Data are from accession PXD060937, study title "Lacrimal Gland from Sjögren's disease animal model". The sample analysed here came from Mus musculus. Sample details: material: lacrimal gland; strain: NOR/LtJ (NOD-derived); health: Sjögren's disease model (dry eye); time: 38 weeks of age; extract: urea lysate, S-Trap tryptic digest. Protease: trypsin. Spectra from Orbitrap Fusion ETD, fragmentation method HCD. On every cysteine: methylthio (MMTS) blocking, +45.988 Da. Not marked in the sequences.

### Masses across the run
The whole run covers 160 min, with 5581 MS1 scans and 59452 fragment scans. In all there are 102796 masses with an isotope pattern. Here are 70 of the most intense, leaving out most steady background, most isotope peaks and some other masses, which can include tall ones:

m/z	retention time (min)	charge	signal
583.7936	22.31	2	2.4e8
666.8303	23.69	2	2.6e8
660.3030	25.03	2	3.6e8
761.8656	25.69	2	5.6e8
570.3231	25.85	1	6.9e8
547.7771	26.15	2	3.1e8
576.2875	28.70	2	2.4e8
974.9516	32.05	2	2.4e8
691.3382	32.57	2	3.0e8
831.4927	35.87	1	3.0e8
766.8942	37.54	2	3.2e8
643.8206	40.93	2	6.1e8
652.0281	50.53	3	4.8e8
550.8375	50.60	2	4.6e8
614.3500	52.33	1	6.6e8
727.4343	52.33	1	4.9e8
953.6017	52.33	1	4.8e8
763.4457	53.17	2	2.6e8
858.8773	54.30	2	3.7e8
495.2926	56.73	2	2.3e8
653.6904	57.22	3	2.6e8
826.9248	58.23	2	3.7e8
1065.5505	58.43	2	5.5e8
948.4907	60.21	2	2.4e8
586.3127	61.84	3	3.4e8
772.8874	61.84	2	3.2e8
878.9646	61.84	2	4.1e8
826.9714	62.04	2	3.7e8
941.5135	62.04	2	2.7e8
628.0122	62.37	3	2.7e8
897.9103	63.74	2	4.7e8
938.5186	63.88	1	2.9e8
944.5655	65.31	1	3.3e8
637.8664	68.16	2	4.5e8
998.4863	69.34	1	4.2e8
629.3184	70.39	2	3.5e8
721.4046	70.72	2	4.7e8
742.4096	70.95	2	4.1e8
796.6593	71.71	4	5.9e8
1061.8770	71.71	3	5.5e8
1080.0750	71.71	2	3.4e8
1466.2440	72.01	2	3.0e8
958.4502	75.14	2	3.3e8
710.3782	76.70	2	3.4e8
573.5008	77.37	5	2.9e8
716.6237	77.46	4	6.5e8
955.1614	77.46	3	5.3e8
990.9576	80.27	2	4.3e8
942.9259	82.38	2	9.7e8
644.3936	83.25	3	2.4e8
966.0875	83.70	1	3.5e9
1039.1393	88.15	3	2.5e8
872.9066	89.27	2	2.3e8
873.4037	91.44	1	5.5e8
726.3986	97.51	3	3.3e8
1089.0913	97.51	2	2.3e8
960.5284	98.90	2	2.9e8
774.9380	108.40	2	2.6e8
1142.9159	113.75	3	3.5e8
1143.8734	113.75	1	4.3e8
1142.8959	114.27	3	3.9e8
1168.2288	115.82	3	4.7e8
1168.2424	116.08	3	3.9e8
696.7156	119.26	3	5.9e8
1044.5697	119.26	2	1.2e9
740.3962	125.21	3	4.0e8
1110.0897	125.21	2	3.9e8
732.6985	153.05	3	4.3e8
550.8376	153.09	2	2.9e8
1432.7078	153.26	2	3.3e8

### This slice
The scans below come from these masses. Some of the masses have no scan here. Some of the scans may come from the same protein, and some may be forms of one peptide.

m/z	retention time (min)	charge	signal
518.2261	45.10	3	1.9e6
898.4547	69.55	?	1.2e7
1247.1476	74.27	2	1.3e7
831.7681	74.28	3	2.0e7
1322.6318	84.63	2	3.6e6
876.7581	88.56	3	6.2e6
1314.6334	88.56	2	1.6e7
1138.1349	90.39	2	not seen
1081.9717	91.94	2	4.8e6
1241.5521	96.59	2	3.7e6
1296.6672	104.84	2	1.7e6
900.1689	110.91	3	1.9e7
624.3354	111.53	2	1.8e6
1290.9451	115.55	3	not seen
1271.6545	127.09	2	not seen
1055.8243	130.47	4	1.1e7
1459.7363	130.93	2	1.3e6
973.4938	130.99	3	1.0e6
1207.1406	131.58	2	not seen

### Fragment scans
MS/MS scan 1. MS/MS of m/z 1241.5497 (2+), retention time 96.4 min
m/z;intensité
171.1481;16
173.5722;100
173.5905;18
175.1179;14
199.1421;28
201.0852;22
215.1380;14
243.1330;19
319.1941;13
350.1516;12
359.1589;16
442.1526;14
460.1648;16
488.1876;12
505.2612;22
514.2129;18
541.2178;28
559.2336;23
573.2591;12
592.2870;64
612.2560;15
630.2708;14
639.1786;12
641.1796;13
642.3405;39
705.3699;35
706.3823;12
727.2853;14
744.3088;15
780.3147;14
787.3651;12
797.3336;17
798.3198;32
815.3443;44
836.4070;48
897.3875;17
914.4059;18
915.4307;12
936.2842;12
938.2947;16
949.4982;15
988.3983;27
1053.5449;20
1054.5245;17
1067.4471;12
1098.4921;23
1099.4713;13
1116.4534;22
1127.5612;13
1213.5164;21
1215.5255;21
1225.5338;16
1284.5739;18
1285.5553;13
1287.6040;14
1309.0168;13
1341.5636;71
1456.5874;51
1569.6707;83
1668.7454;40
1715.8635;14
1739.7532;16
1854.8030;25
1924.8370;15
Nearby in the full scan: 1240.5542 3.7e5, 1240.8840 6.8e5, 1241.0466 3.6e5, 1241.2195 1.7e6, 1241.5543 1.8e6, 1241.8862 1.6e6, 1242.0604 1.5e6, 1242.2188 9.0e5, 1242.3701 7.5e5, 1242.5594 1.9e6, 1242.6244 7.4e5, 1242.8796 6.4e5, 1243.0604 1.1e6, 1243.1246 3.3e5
Fragment matches: -
First choice: no confident match

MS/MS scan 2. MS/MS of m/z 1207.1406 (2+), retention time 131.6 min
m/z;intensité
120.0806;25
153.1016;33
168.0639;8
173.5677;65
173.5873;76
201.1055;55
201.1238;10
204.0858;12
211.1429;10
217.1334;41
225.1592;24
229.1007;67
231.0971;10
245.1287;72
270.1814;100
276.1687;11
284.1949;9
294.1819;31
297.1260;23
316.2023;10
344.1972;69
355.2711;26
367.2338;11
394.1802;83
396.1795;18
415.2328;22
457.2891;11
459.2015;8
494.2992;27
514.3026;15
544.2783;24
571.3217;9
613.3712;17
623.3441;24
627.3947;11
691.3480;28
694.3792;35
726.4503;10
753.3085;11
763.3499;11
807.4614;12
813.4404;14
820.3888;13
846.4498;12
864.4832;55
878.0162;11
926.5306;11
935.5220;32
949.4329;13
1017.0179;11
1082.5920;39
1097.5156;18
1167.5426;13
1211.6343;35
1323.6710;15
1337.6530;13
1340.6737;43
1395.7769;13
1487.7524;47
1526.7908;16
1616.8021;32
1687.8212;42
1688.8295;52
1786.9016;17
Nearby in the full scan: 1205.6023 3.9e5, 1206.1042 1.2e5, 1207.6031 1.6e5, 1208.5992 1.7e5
Fragment matches: y2 (294.1819); y4 (494.2992); y5 (623.3441); y6 (694.3792); y7 (807.4614); y8 (864.4832); y9 (935.5220); y10 (1082.5920); y11 (1211.6343); y12 (1340.6737); y13 (1487.7524); y14 (1616.8021); y15 (1687.8212); y16 (1786.9016); b3 (270.1814); b6 (627.3947); b7 (726.4503); b9 (926.5306); int. GIL (284.1949); int. PFV (344.1972); int. PFVA (415.2328); int. PFVAE (544.2783); int. PFVAEF (691.3480); F immonium (120.0806); y15 iso1 (1688.8295)
First choice: VGILPFVAEFEEFAGLAESIFK
Probability: 99%

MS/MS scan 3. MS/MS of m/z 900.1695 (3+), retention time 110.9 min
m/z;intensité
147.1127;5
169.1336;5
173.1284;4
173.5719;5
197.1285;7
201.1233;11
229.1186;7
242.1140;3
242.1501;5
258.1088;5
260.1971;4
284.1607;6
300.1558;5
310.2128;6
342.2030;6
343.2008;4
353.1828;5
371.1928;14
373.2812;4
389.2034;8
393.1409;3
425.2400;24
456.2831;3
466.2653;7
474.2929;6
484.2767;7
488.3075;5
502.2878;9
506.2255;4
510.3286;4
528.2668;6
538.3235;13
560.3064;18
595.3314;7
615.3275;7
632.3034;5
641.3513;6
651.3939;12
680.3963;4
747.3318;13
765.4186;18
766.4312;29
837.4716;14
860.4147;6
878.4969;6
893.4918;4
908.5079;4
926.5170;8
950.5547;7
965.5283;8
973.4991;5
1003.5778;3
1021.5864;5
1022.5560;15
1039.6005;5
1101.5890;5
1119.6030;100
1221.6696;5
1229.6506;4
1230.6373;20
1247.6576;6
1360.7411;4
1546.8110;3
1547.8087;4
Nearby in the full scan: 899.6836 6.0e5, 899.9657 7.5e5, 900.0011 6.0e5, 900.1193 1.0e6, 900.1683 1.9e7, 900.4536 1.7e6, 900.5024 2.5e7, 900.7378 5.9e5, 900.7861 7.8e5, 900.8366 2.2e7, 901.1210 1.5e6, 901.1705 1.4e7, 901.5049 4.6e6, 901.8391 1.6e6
Fragment matches: y1 (147.1127); y2 (260.1971); y3 (373.2812); y4 (488.3075); y6 (765.4186); y7 (878.4969); y8 (965.5283); y9 (1022.5560); y10 (1119.6030); y10++ (560.3064); y11 (1247.6576); y12 (1360.7411); y14 (1546.8110); b2 (201.1233); b4 (389.2034); b5 (502.2878); b9 (926.5170); b10 (1039.6005); y10-H2O (1101.5890); y11-H2O (1229.6506); y11-NH3 (1230.6373); y11-H2O++ (615.3275); b3-H2O (284.1607); b4-H2O (371.1928); b5-H2O (484.2767); b7-H2O (680.3963); b9-H2O (908.5079); b10-H2O (1021.5864); a2 (173.1284); a5 (474.2929); int. PV-CO (169.1336); int. PV (197.1285); int. LD (229.1186); int. PGS (242.1140); int. IQ (242.1501); int. IDA (300.1558); int. LPV (310.2128); int. LDL (342.2030); int. NYD (393.1409); int. PVLD (425.2400); int. INYD (506.2255); int. PVLDL (538.3235); int. PGSINY (632.3034); y14 iso1 (1547.8087)
First choice: ISTSLPVLDLIDAIQPGSINYDLLK
Probability: 99%

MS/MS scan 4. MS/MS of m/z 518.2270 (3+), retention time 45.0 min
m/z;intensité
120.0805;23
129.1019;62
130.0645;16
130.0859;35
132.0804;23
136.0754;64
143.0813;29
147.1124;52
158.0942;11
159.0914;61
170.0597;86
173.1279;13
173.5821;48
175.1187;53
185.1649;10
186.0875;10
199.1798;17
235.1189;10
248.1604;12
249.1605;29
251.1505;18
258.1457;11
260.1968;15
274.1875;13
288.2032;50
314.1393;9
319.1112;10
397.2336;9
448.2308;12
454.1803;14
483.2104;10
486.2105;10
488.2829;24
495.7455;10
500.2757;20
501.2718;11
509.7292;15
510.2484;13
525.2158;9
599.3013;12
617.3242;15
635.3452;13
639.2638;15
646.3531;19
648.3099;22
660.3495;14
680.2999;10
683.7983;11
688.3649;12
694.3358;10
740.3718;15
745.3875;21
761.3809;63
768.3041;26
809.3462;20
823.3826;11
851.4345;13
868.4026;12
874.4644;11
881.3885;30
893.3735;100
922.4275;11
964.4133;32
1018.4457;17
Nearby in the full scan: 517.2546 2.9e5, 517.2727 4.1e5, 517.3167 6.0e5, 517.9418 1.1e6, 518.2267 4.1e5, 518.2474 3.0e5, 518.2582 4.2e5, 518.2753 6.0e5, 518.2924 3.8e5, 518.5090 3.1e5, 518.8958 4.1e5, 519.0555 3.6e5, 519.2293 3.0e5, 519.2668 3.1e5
Fragment matches: y1 (147.1124); y2 (248.1604); y4 (454.1803); y5 (525.2158); y6 (639.2638); y7 (768.3041); y8 (881.3885); y9 (1018.4457); y9++ (509.7292); y12++ (683.7983); y1-H2O (129.1019); y1-NH3 (130.0859); int. ANYH (486.2105); Y immonium (136.0754); W immonium (159.0914)
First choice: WANYHLENAGCTK
Probability: 99%

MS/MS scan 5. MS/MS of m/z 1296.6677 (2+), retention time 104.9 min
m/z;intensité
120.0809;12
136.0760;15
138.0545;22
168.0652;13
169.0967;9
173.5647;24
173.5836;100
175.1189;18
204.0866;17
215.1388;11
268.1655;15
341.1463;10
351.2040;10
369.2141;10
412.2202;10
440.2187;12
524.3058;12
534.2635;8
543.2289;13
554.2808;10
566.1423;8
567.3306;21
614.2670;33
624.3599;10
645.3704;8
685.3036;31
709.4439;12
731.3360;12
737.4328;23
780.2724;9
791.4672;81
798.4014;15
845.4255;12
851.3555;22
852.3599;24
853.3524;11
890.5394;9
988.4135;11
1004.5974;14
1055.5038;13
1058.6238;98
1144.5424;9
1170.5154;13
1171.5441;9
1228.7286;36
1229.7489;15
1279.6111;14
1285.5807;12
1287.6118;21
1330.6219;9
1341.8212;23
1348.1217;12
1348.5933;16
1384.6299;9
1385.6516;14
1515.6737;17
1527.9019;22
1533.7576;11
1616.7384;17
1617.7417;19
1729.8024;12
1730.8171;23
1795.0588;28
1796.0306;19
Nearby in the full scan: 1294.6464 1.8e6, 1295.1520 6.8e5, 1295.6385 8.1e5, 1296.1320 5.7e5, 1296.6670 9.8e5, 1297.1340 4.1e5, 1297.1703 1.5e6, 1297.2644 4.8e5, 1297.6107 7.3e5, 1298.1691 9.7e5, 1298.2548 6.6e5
Fragment matches: y4 (524.3058); y7 (791.4672); y8 (890.5394); y10 (1058.6238); y12 (1228.7286); y13 (1341.8212); y14 (1527.9019); y17 (1795.0588); b5-H2O (566.1423); b7-H2O (780.2724); int. PGL (268.1655); int. LTPG (369.2141); int. PGLWL (567.3306); Y immonium (136.0760)
First choice: CDSMTLTPGLWLGLPAVPAVTLYK
Probability: 90%

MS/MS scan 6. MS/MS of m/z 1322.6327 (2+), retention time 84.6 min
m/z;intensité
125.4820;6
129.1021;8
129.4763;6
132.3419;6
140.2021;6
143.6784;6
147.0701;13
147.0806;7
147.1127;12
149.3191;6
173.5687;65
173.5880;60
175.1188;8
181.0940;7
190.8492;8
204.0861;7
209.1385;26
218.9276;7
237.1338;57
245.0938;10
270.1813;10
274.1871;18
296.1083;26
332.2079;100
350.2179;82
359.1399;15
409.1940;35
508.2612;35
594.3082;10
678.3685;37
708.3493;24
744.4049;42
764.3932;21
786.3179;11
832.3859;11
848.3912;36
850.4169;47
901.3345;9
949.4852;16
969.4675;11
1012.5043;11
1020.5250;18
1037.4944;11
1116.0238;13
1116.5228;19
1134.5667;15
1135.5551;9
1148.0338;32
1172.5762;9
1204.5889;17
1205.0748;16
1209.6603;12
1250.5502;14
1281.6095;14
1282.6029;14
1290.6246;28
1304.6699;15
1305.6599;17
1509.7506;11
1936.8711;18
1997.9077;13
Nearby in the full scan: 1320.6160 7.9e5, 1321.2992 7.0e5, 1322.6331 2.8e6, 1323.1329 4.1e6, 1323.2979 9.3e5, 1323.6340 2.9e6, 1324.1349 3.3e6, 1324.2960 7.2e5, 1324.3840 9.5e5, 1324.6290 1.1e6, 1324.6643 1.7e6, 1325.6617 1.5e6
Fragment matches: y1 (147.1127); y2 (296.1083); y3 (409.1940); y4 (508.2612); y6 (678.3685); y8 (850.4169); y9 (949.4852); y10 (1020.5250); y11 (1134.5667); y14 (1509.7506); y21++ (1148.0338); y22++ (1204.5889); b2 (237.1338); b3 (350.2179); b5 (594.3082); b6 (708.3493); b11 (1250.5502); b15++ (848.3912); y1-H2O (129.1021); y21-CH4SO++ (1116.0238); y22-CH4SO++ (1172.5762); b3-H2O (332.2079); a2 (209.1385); int. PM[Oxidation] (245.0938); int. GIV (270.1813); int. PM[Oxidation]N (359.1399); y21-CH4SO++ iso1 (1116.5228)
First choice: HVIPM[Oxidation]NPNTDDLFNAVGDGIVLCK
Probability: 99%

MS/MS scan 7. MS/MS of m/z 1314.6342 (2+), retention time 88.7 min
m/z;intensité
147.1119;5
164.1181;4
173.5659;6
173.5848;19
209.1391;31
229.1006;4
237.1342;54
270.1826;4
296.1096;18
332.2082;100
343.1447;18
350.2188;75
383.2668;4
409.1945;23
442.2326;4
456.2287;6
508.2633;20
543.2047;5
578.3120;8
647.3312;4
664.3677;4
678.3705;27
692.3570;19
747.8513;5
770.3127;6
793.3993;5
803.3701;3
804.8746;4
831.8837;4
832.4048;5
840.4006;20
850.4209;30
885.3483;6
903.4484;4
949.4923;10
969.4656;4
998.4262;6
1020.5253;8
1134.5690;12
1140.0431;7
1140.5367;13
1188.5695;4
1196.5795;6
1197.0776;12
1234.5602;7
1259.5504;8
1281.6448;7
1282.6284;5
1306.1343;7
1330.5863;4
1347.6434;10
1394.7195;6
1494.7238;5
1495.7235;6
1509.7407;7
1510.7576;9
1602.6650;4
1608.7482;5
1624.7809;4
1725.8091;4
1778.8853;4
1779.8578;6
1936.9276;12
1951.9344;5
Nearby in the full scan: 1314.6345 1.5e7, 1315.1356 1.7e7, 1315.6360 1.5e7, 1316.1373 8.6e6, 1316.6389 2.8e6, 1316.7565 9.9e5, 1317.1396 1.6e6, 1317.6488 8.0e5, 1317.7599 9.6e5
Compared with scan 6, this peptide measures about 16.00 Da lighter. Shared peaks include scan 6's y3, y4, y6, y8, y9, y10, y11 and y14. Moved by the same mass, divided by the ion's charge: scan 6's b5 to 578.3120, b6 to 692.3570, b11 to 1234.5602, b15++ to 840.4006, y21++ to 1140.0431.
Fragment matches: y1 (147.1119); y2 (296.1096); y3 (409.1945); y4 (508.2633); y6 (678.3705); y7 (793.3993); y8 (850.4209); y9 (949.4923); y10 (1020.5253); y11 (1134.5690); y12 (1281.6448); y13 (1394.7195); y14 (1509.7407); y15 (1624.7809); y16 (1725.8091); y18 (1936.9276); y21++ (1140.0431); y22++ (1196.5795); b2 (237.1342); b3 (350.2188); b5 (578.3120); b6 (692.3570); b8 (903.4484); b11 (1234.5602); b12 (1347.6434); b13 (1494.7238); b13++ (747.8513); b14 (1608.7482); b14++ (804.8746); b15++ (840.4006); b16 (1778.8853); y8-H2O (832.4048); b3-H2O (332.2082); b15-NH3++ (831.8837); a2 (209.1391); prec-NH3++ (1306.1343); int. PM (229.1006); int. GIV (270.1826); int. PMN (343.1447); int. GIVL (383.2668); int. IPMN (456.2287); int. PNTDD (543.2047); y21++ iso1 (1140.5367); y22++ iso1 (1197.0776); b13 iso1 (1495.7235)
First choice: HVIPMNPNTDDLFNAVGDGIVLCK
Probability: 99%

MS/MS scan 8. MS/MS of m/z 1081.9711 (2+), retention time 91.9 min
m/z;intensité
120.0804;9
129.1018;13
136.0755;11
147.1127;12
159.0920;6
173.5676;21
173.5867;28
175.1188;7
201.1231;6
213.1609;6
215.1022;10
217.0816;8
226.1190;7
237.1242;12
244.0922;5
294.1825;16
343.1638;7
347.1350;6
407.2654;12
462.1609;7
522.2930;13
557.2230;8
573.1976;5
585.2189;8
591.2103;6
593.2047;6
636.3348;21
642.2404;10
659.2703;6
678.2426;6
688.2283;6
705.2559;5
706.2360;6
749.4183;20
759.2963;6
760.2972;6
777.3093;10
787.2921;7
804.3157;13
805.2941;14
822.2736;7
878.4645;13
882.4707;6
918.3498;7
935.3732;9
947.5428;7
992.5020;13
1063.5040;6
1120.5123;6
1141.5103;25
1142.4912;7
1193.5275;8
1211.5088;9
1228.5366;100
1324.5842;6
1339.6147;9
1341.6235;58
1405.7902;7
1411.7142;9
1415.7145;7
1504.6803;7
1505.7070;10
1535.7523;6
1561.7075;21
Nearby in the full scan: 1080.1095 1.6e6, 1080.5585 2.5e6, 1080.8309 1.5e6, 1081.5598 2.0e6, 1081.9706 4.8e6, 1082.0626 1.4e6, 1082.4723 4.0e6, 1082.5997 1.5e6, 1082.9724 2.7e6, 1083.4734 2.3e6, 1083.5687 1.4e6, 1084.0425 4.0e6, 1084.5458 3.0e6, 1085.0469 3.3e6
Fragment matches: y1 (147.1127); y2 (294.1825); y3 (407.2654); y4 (522.2930); y5 (636.3348); y6 (749.4183); y7 (878.4645); y8 (992.5020); y9 (1141.5103); y10 (1228.5366); y11 (1341.6235); y12 (1504.6803); y13 (1561.7075); b2 (215.1022); b7 (659.2703); y1-H2O (129.1018); y10-NH3 (1211.5088); y11-NH3 (1324.5842); b6-NH3 (585.2189); b7-NH3 (642.2404); b8-H2O (804.3157); b8-NH3 (805.2941); int. IS (201.1231); int. DT (217.0816); int. NE (244.0922); int. LND (343.1638); F immonium (120.0804); Y immonium (136.0755)
First choice: VDTDGNGYISCNELNDLFK
Probability: 99%

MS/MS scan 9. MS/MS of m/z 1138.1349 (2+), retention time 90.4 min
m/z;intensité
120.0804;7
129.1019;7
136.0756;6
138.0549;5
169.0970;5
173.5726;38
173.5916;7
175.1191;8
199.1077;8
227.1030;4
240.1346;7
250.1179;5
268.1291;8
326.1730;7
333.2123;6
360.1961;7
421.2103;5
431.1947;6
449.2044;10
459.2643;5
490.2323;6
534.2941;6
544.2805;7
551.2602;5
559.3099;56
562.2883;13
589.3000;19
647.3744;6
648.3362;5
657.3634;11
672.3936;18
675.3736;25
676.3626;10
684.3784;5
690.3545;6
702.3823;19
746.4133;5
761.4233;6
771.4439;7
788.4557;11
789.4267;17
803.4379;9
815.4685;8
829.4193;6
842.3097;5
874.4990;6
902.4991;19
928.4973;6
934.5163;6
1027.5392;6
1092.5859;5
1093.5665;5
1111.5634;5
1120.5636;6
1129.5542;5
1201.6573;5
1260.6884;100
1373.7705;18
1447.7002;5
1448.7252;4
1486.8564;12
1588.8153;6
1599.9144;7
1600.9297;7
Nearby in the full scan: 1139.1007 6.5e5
Fragment matches: y3 (333.2123); y5 (559.3099); y6 (672.3936); y8 (934.5163); y10 (1092.5859); y12 (1260.6884); y13 (1373.7705); y14 (1486.8564); y15 (1599.9144); b8 (789.4267); b9 (902.4991); y1-H2O (129.1019); a8 (761.4233); a9 (874.4990); int. PAA (240.1346); int. PEV (326.1730); int. ASYV (421.2103); int. PTSY (449.2044); int. PAASY (490.2323); int. PTSYL (562.2883); int. PAASYV (589.3000); int. PTSYLL (675.3736); Y immonium (136.0756); y15 iso1 (1600.9297)
First choice: AGVPTSYLLIPAASYVLPEVSK
Probability: 90%

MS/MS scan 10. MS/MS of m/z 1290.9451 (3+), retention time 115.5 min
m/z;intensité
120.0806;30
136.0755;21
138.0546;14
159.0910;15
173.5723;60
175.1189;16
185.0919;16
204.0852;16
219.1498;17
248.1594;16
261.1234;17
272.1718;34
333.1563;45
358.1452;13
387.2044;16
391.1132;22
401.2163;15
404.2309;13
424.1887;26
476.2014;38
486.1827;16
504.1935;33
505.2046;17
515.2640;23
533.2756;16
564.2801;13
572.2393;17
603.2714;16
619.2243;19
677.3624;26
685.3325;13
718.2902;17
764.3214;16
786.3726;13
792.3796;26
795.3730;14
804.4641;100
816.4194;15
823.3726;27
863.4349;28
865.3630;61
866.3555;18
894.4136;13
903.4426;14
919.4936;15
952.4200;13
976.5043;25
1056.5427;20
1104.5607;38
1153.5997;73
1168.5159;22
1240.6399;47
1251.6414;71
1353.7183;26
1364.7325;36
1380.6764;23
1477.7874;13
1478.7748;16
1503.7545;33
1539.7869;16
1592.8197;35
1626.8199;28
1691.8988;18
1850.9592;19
Fragment matches: y2 (248.1594); y7 (804.4641); y8 (919.4936); y9 (1056.5427); y10 (1153.5997); y11 (1240.6399); y12 (1353.7183); y12++ (677.3624); y13 (1539.7869); y14 (1626.8199); y15++ (863.4349); y25++ (1503.7545); b8 (865.3630); a2 (219.1498); int. SWL (387.2044); int. PSCG (391.1132); int. PYY (424.1887); int. PSCGL (504.1935); int. PYYWNV (823.3726); F immonium (120.0806); Y immonium (136.0755); W immonium (159.0910)
First choice: VFDPSCGLPYYWNVETDLVSWLSPHDPNFVVTK
Probability: 90%

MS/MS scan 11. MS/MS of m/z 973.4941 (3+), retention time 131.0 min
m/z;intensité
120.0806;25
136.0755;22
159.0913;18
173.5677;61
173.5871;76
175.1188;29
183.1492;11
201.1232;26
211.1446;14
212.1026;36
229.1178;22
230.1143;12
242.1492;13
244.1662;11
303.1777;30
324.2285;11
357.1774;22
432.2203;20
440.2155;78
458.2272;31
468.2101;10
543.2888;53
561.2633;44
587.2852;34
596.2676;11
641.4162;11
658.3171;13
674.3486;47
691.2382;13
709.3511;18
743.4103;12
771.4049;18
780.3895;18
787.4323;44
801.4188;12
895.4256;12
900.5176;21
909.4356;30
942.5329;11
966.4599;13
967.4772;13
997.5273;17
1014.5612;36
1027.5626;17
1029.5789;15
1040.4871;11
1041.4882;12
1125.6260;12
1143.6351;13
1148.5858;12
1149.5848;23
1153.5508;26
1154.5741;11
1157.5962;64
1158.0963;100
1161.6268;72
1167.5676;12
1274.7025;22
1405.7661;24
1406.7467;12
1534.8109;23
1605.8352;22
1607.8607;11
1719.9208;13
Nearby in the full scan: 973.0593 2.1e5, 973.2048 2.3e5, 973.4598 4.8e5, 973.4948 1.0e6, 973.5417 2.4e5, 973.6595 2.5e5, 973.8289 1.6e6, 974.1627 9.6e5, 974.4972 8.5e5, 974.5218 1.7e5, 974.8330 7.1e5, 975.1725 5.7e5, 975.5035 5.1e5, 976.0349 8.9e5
Fragment matches: y1 (175.1188); y2 (303.1777); y3 (432.2203); y4 (561.2633); y5 (674.3486); y6 (787.4323); y7 (900.5176); y8 (1014.5612); y9 (1161.6268); y10 (1274.7025); y13 (1605.8352); b2 (229.1178); b3 (357.1774); b4 (458.2272); y8-NH3 (997.5273); y20-NH3++ (1148.5858); b4-H2O (440.2155); b5-H2O (587.2852); a2 (201.1232); int. PN (212.1026); int. QT (230.1143); int. IQ (242.1492); F immonium (120.0806)
First choice: DIQTFPNGPTQLAEMIFNLLLEEQR with an M+1 precursor
Probability: 90%

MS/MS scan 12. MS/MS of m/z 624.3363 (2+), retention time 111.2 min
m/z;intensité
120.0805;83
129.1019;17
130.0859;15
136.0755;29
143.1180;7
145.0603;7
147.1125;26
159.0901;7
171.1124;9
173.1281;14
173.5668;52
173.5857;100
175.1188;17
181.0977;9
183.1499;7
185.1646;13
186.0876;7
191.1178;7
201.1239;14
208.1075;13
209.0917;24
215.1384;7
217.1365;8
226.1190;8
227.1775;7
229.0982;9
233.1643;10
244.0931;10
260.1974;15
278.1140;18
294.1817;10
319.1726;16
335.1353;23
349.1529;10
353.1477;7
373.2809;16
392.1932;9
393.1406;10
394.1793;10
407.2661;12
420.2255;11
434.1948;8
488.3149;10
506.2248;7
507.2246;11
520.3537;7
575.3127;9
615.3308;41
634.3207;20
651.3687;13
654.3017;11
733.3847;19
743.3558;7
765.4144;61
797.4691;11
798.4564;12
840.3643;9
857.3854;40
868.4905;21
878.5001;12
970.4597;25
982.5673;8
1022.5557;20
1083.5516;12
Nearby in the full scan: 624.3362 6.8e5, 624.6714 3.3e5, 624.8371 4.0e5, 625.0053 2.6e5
Against scan 3, the neutral mass is about 1450.83 Da lighter. The peaks in common include that scan's y1, y2, y3, y4, y6, y7 and y9.
Fragment matches: y1 (147.1125); y2 (260.1974); y3 (373.2809); y4 (488.3149); y5 (651.3687); y6 (765.4144); y7 (878.5001); y9 (1022.5557); b2 (226.1190); y1-H2O (129.1019); y1-NH3 (130.0859); b2-H2O (208.1075); b2-NH3 (209.0917); b4-NH3 (353.1477); b8-H2O (857.3854); b9-H2O (970.4597); b10-H2O (1083.5516); prec-H2O++ (615.3308); int. NYD (393.1406); int. INYD (506.2248); Y immonium (136.0755)
First choice: QPGSINYDLLK
Probability: 99%

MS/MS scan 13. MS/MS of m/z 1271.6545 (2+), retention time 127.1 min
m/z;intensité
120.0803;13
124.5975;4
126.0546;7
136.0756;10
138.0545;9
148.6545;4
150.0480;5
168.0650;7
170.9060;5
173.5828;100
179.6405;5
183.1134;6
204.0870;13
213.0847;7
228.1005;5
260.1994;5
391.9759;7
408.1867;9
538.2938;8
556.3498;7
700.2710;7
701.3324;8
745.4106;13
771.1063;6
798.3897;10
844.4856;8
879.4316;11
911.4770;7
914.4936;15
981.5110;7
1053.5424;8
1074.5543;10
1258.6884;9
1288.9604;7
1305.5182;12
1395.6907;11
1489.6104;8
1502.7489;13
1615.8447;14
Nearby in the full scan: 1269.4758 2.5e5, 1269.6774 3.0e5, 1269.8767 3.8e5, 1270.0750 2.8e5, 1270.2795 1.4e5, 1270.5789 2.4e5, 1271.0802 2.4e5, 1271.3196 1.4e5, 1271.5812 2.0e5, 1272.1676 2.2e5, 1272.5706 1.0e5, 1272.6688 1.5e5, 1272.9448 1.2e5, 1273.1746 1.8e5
Fragment matches: y2 (260.1994); y6 (745.4106); y7 (844.4856); y9 (1074.5543); y11 (1258.6884); y13 (1502.7489); y14 (1615.8447); b4-H2O (408.1867); a2 (183.1134)
First choice: [Gln->pyro-Glu]-QVNTLM[Oxidation]QLLDEALTEVDQIELK
Probability: 90%

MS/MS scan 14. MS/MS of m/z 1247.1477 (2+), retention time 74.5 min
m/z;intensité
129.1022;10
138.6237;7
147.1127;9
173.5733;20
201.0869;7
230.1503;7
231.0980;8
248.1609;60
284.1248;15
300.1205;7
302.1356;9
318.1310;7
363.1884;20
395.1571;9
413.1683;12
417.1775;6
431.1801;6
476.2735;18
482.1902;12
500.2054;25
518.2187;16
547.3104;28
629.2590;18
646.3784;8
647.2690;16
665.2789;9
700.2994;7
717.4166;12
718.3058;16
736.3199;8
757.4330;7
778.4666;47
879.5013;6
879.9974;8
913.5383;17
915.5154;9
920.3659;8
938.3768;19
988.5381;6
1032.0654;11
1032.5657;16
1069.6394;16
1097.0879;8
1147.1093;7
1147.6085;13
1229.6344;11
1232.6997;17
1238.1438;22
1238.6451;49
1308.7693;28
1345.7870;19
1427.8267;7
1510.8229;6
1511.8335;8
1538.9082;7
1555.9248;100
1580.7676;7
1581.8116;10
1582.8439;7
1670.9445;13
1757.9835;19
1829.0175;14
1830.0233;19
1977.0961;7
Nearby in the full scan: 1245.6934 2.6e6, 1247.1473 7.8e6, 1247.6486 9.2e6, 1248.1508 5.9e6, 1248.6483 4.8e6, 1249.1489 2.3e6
Fragment matches: y1 (147.1127); y2 (248.1609); y3 (363.1884); y4 (476.2735); y5 (547.3104); y6 (646.3784); y7 (717.4166); y9 (913.5383); y10 (1069.6394); y11 (1232.6997); y12 (1345.7870); y14 (1555.9248); y14++ (778.4666); y15 (1670.9445); y16 (1757.9835); y16++ (879.5013); y17 (1829.0175); y19++ (1032.0654); y21++ (1147.1093); b2 (201.0869); b3 (302.1356); b4 (431.1801); b6 (665.2789); b7 (736.3199); b9 (938.3768); b14 (1580.7676); y1-H2O (129.1022); y2-H2O (230.1503); y14-NH3 (1538.9082); b3-H2O (284.1248); b4-H2O (413.1683); b5-H2O (500.2054); b6-H2O (647.2690); b7-H2O (718.3058); b9-H2O (920.3659); prec-H2O++ (1238.1438); prec-NH3++ (1238.6451); int. TE (231.0980); int. SDP (300.1205); int. TES (318.1310); y16++ iso1 (879.9974); y19++ iso1 (1032.5657); y21++ iso1 (1147.6085); y17 iso1 (1830.0233)
First choice: EATESFASDPILYRPVAVALDTK
Probability: 99%

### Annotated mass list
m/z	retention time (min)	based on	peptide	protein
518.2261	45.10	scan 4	WANYHLENAGCTK	Lcp1
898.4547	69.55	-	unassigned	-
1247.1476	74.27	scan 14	EATESFASDPILYRPVAVALDTK	Pkm
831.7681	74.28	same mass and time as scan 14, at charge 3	EATESFASDPILYRPVAVALDTK	Pkm
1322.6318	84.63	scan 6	HVIPM[Oxidation]NPNTDDLFNAVGDGIVLCK	Lcp1
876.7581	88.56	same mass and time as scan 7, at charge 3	HVIPMNPNTDDLFNAVGDGIVLCK	Lcp1
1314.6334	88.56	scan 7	HVIPMNPNTDDLFNAVGDGIVLCK	Lcp1
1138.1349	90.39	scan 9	AGVPTSYLLIPAASYVLPEVSK	Eif2b4
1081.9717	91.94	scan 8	VDTDGNGYISCNELNDLFK	Lcp1
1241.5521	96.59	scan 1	unassigned	-
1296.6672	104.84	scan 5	CDSMTLTPGLWLGLPAVPAVTLYK	Pdxdc1
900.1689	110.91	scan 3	ISTSLPVLDLIDAIQPGSINYDLLK	Lcp1
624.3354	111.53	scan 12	QPGSINYDLLK	Lcp1
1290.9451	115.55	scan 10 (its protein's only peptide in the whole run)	VFDPSCGLPYYWNVETDLVSWLSPHDPNFVVTK	Pqbp1 (rests on one peptide)
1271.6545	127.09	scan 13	[Gln->pyro-Glu]-QVNTLM[Oxidation]QLLDEALTEVDQIELK	Exoc1
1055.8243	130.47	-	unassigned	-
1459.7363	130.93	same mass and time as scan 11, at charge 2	DIQTFPNGPTQLAEMIFNLLLEEQR with an M+1 precursor	Stat2
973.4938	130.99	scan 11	DIQTFPNGPTQLAEMIFNLLLEEQR with an M+1 precursor	Stat2
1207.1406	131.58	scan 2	VGILPFVAEFEEFAGLAESIFK	Exoc1

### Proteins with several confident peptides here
- Scans 2 and 13: 2 peptides of Exocyst complex component 1 (Exoc1, Q8R3S6). These scans cover residues 213-234 and 669-690 of its 894 residues.
- Scans 3, 4, 6, 7, 8 and 12: 5 peptides of Plastin-2 (Lcp1, Q61233). These scans cover residues 21-39, 142-165, 273-285 and 546-570 of its 627 residues.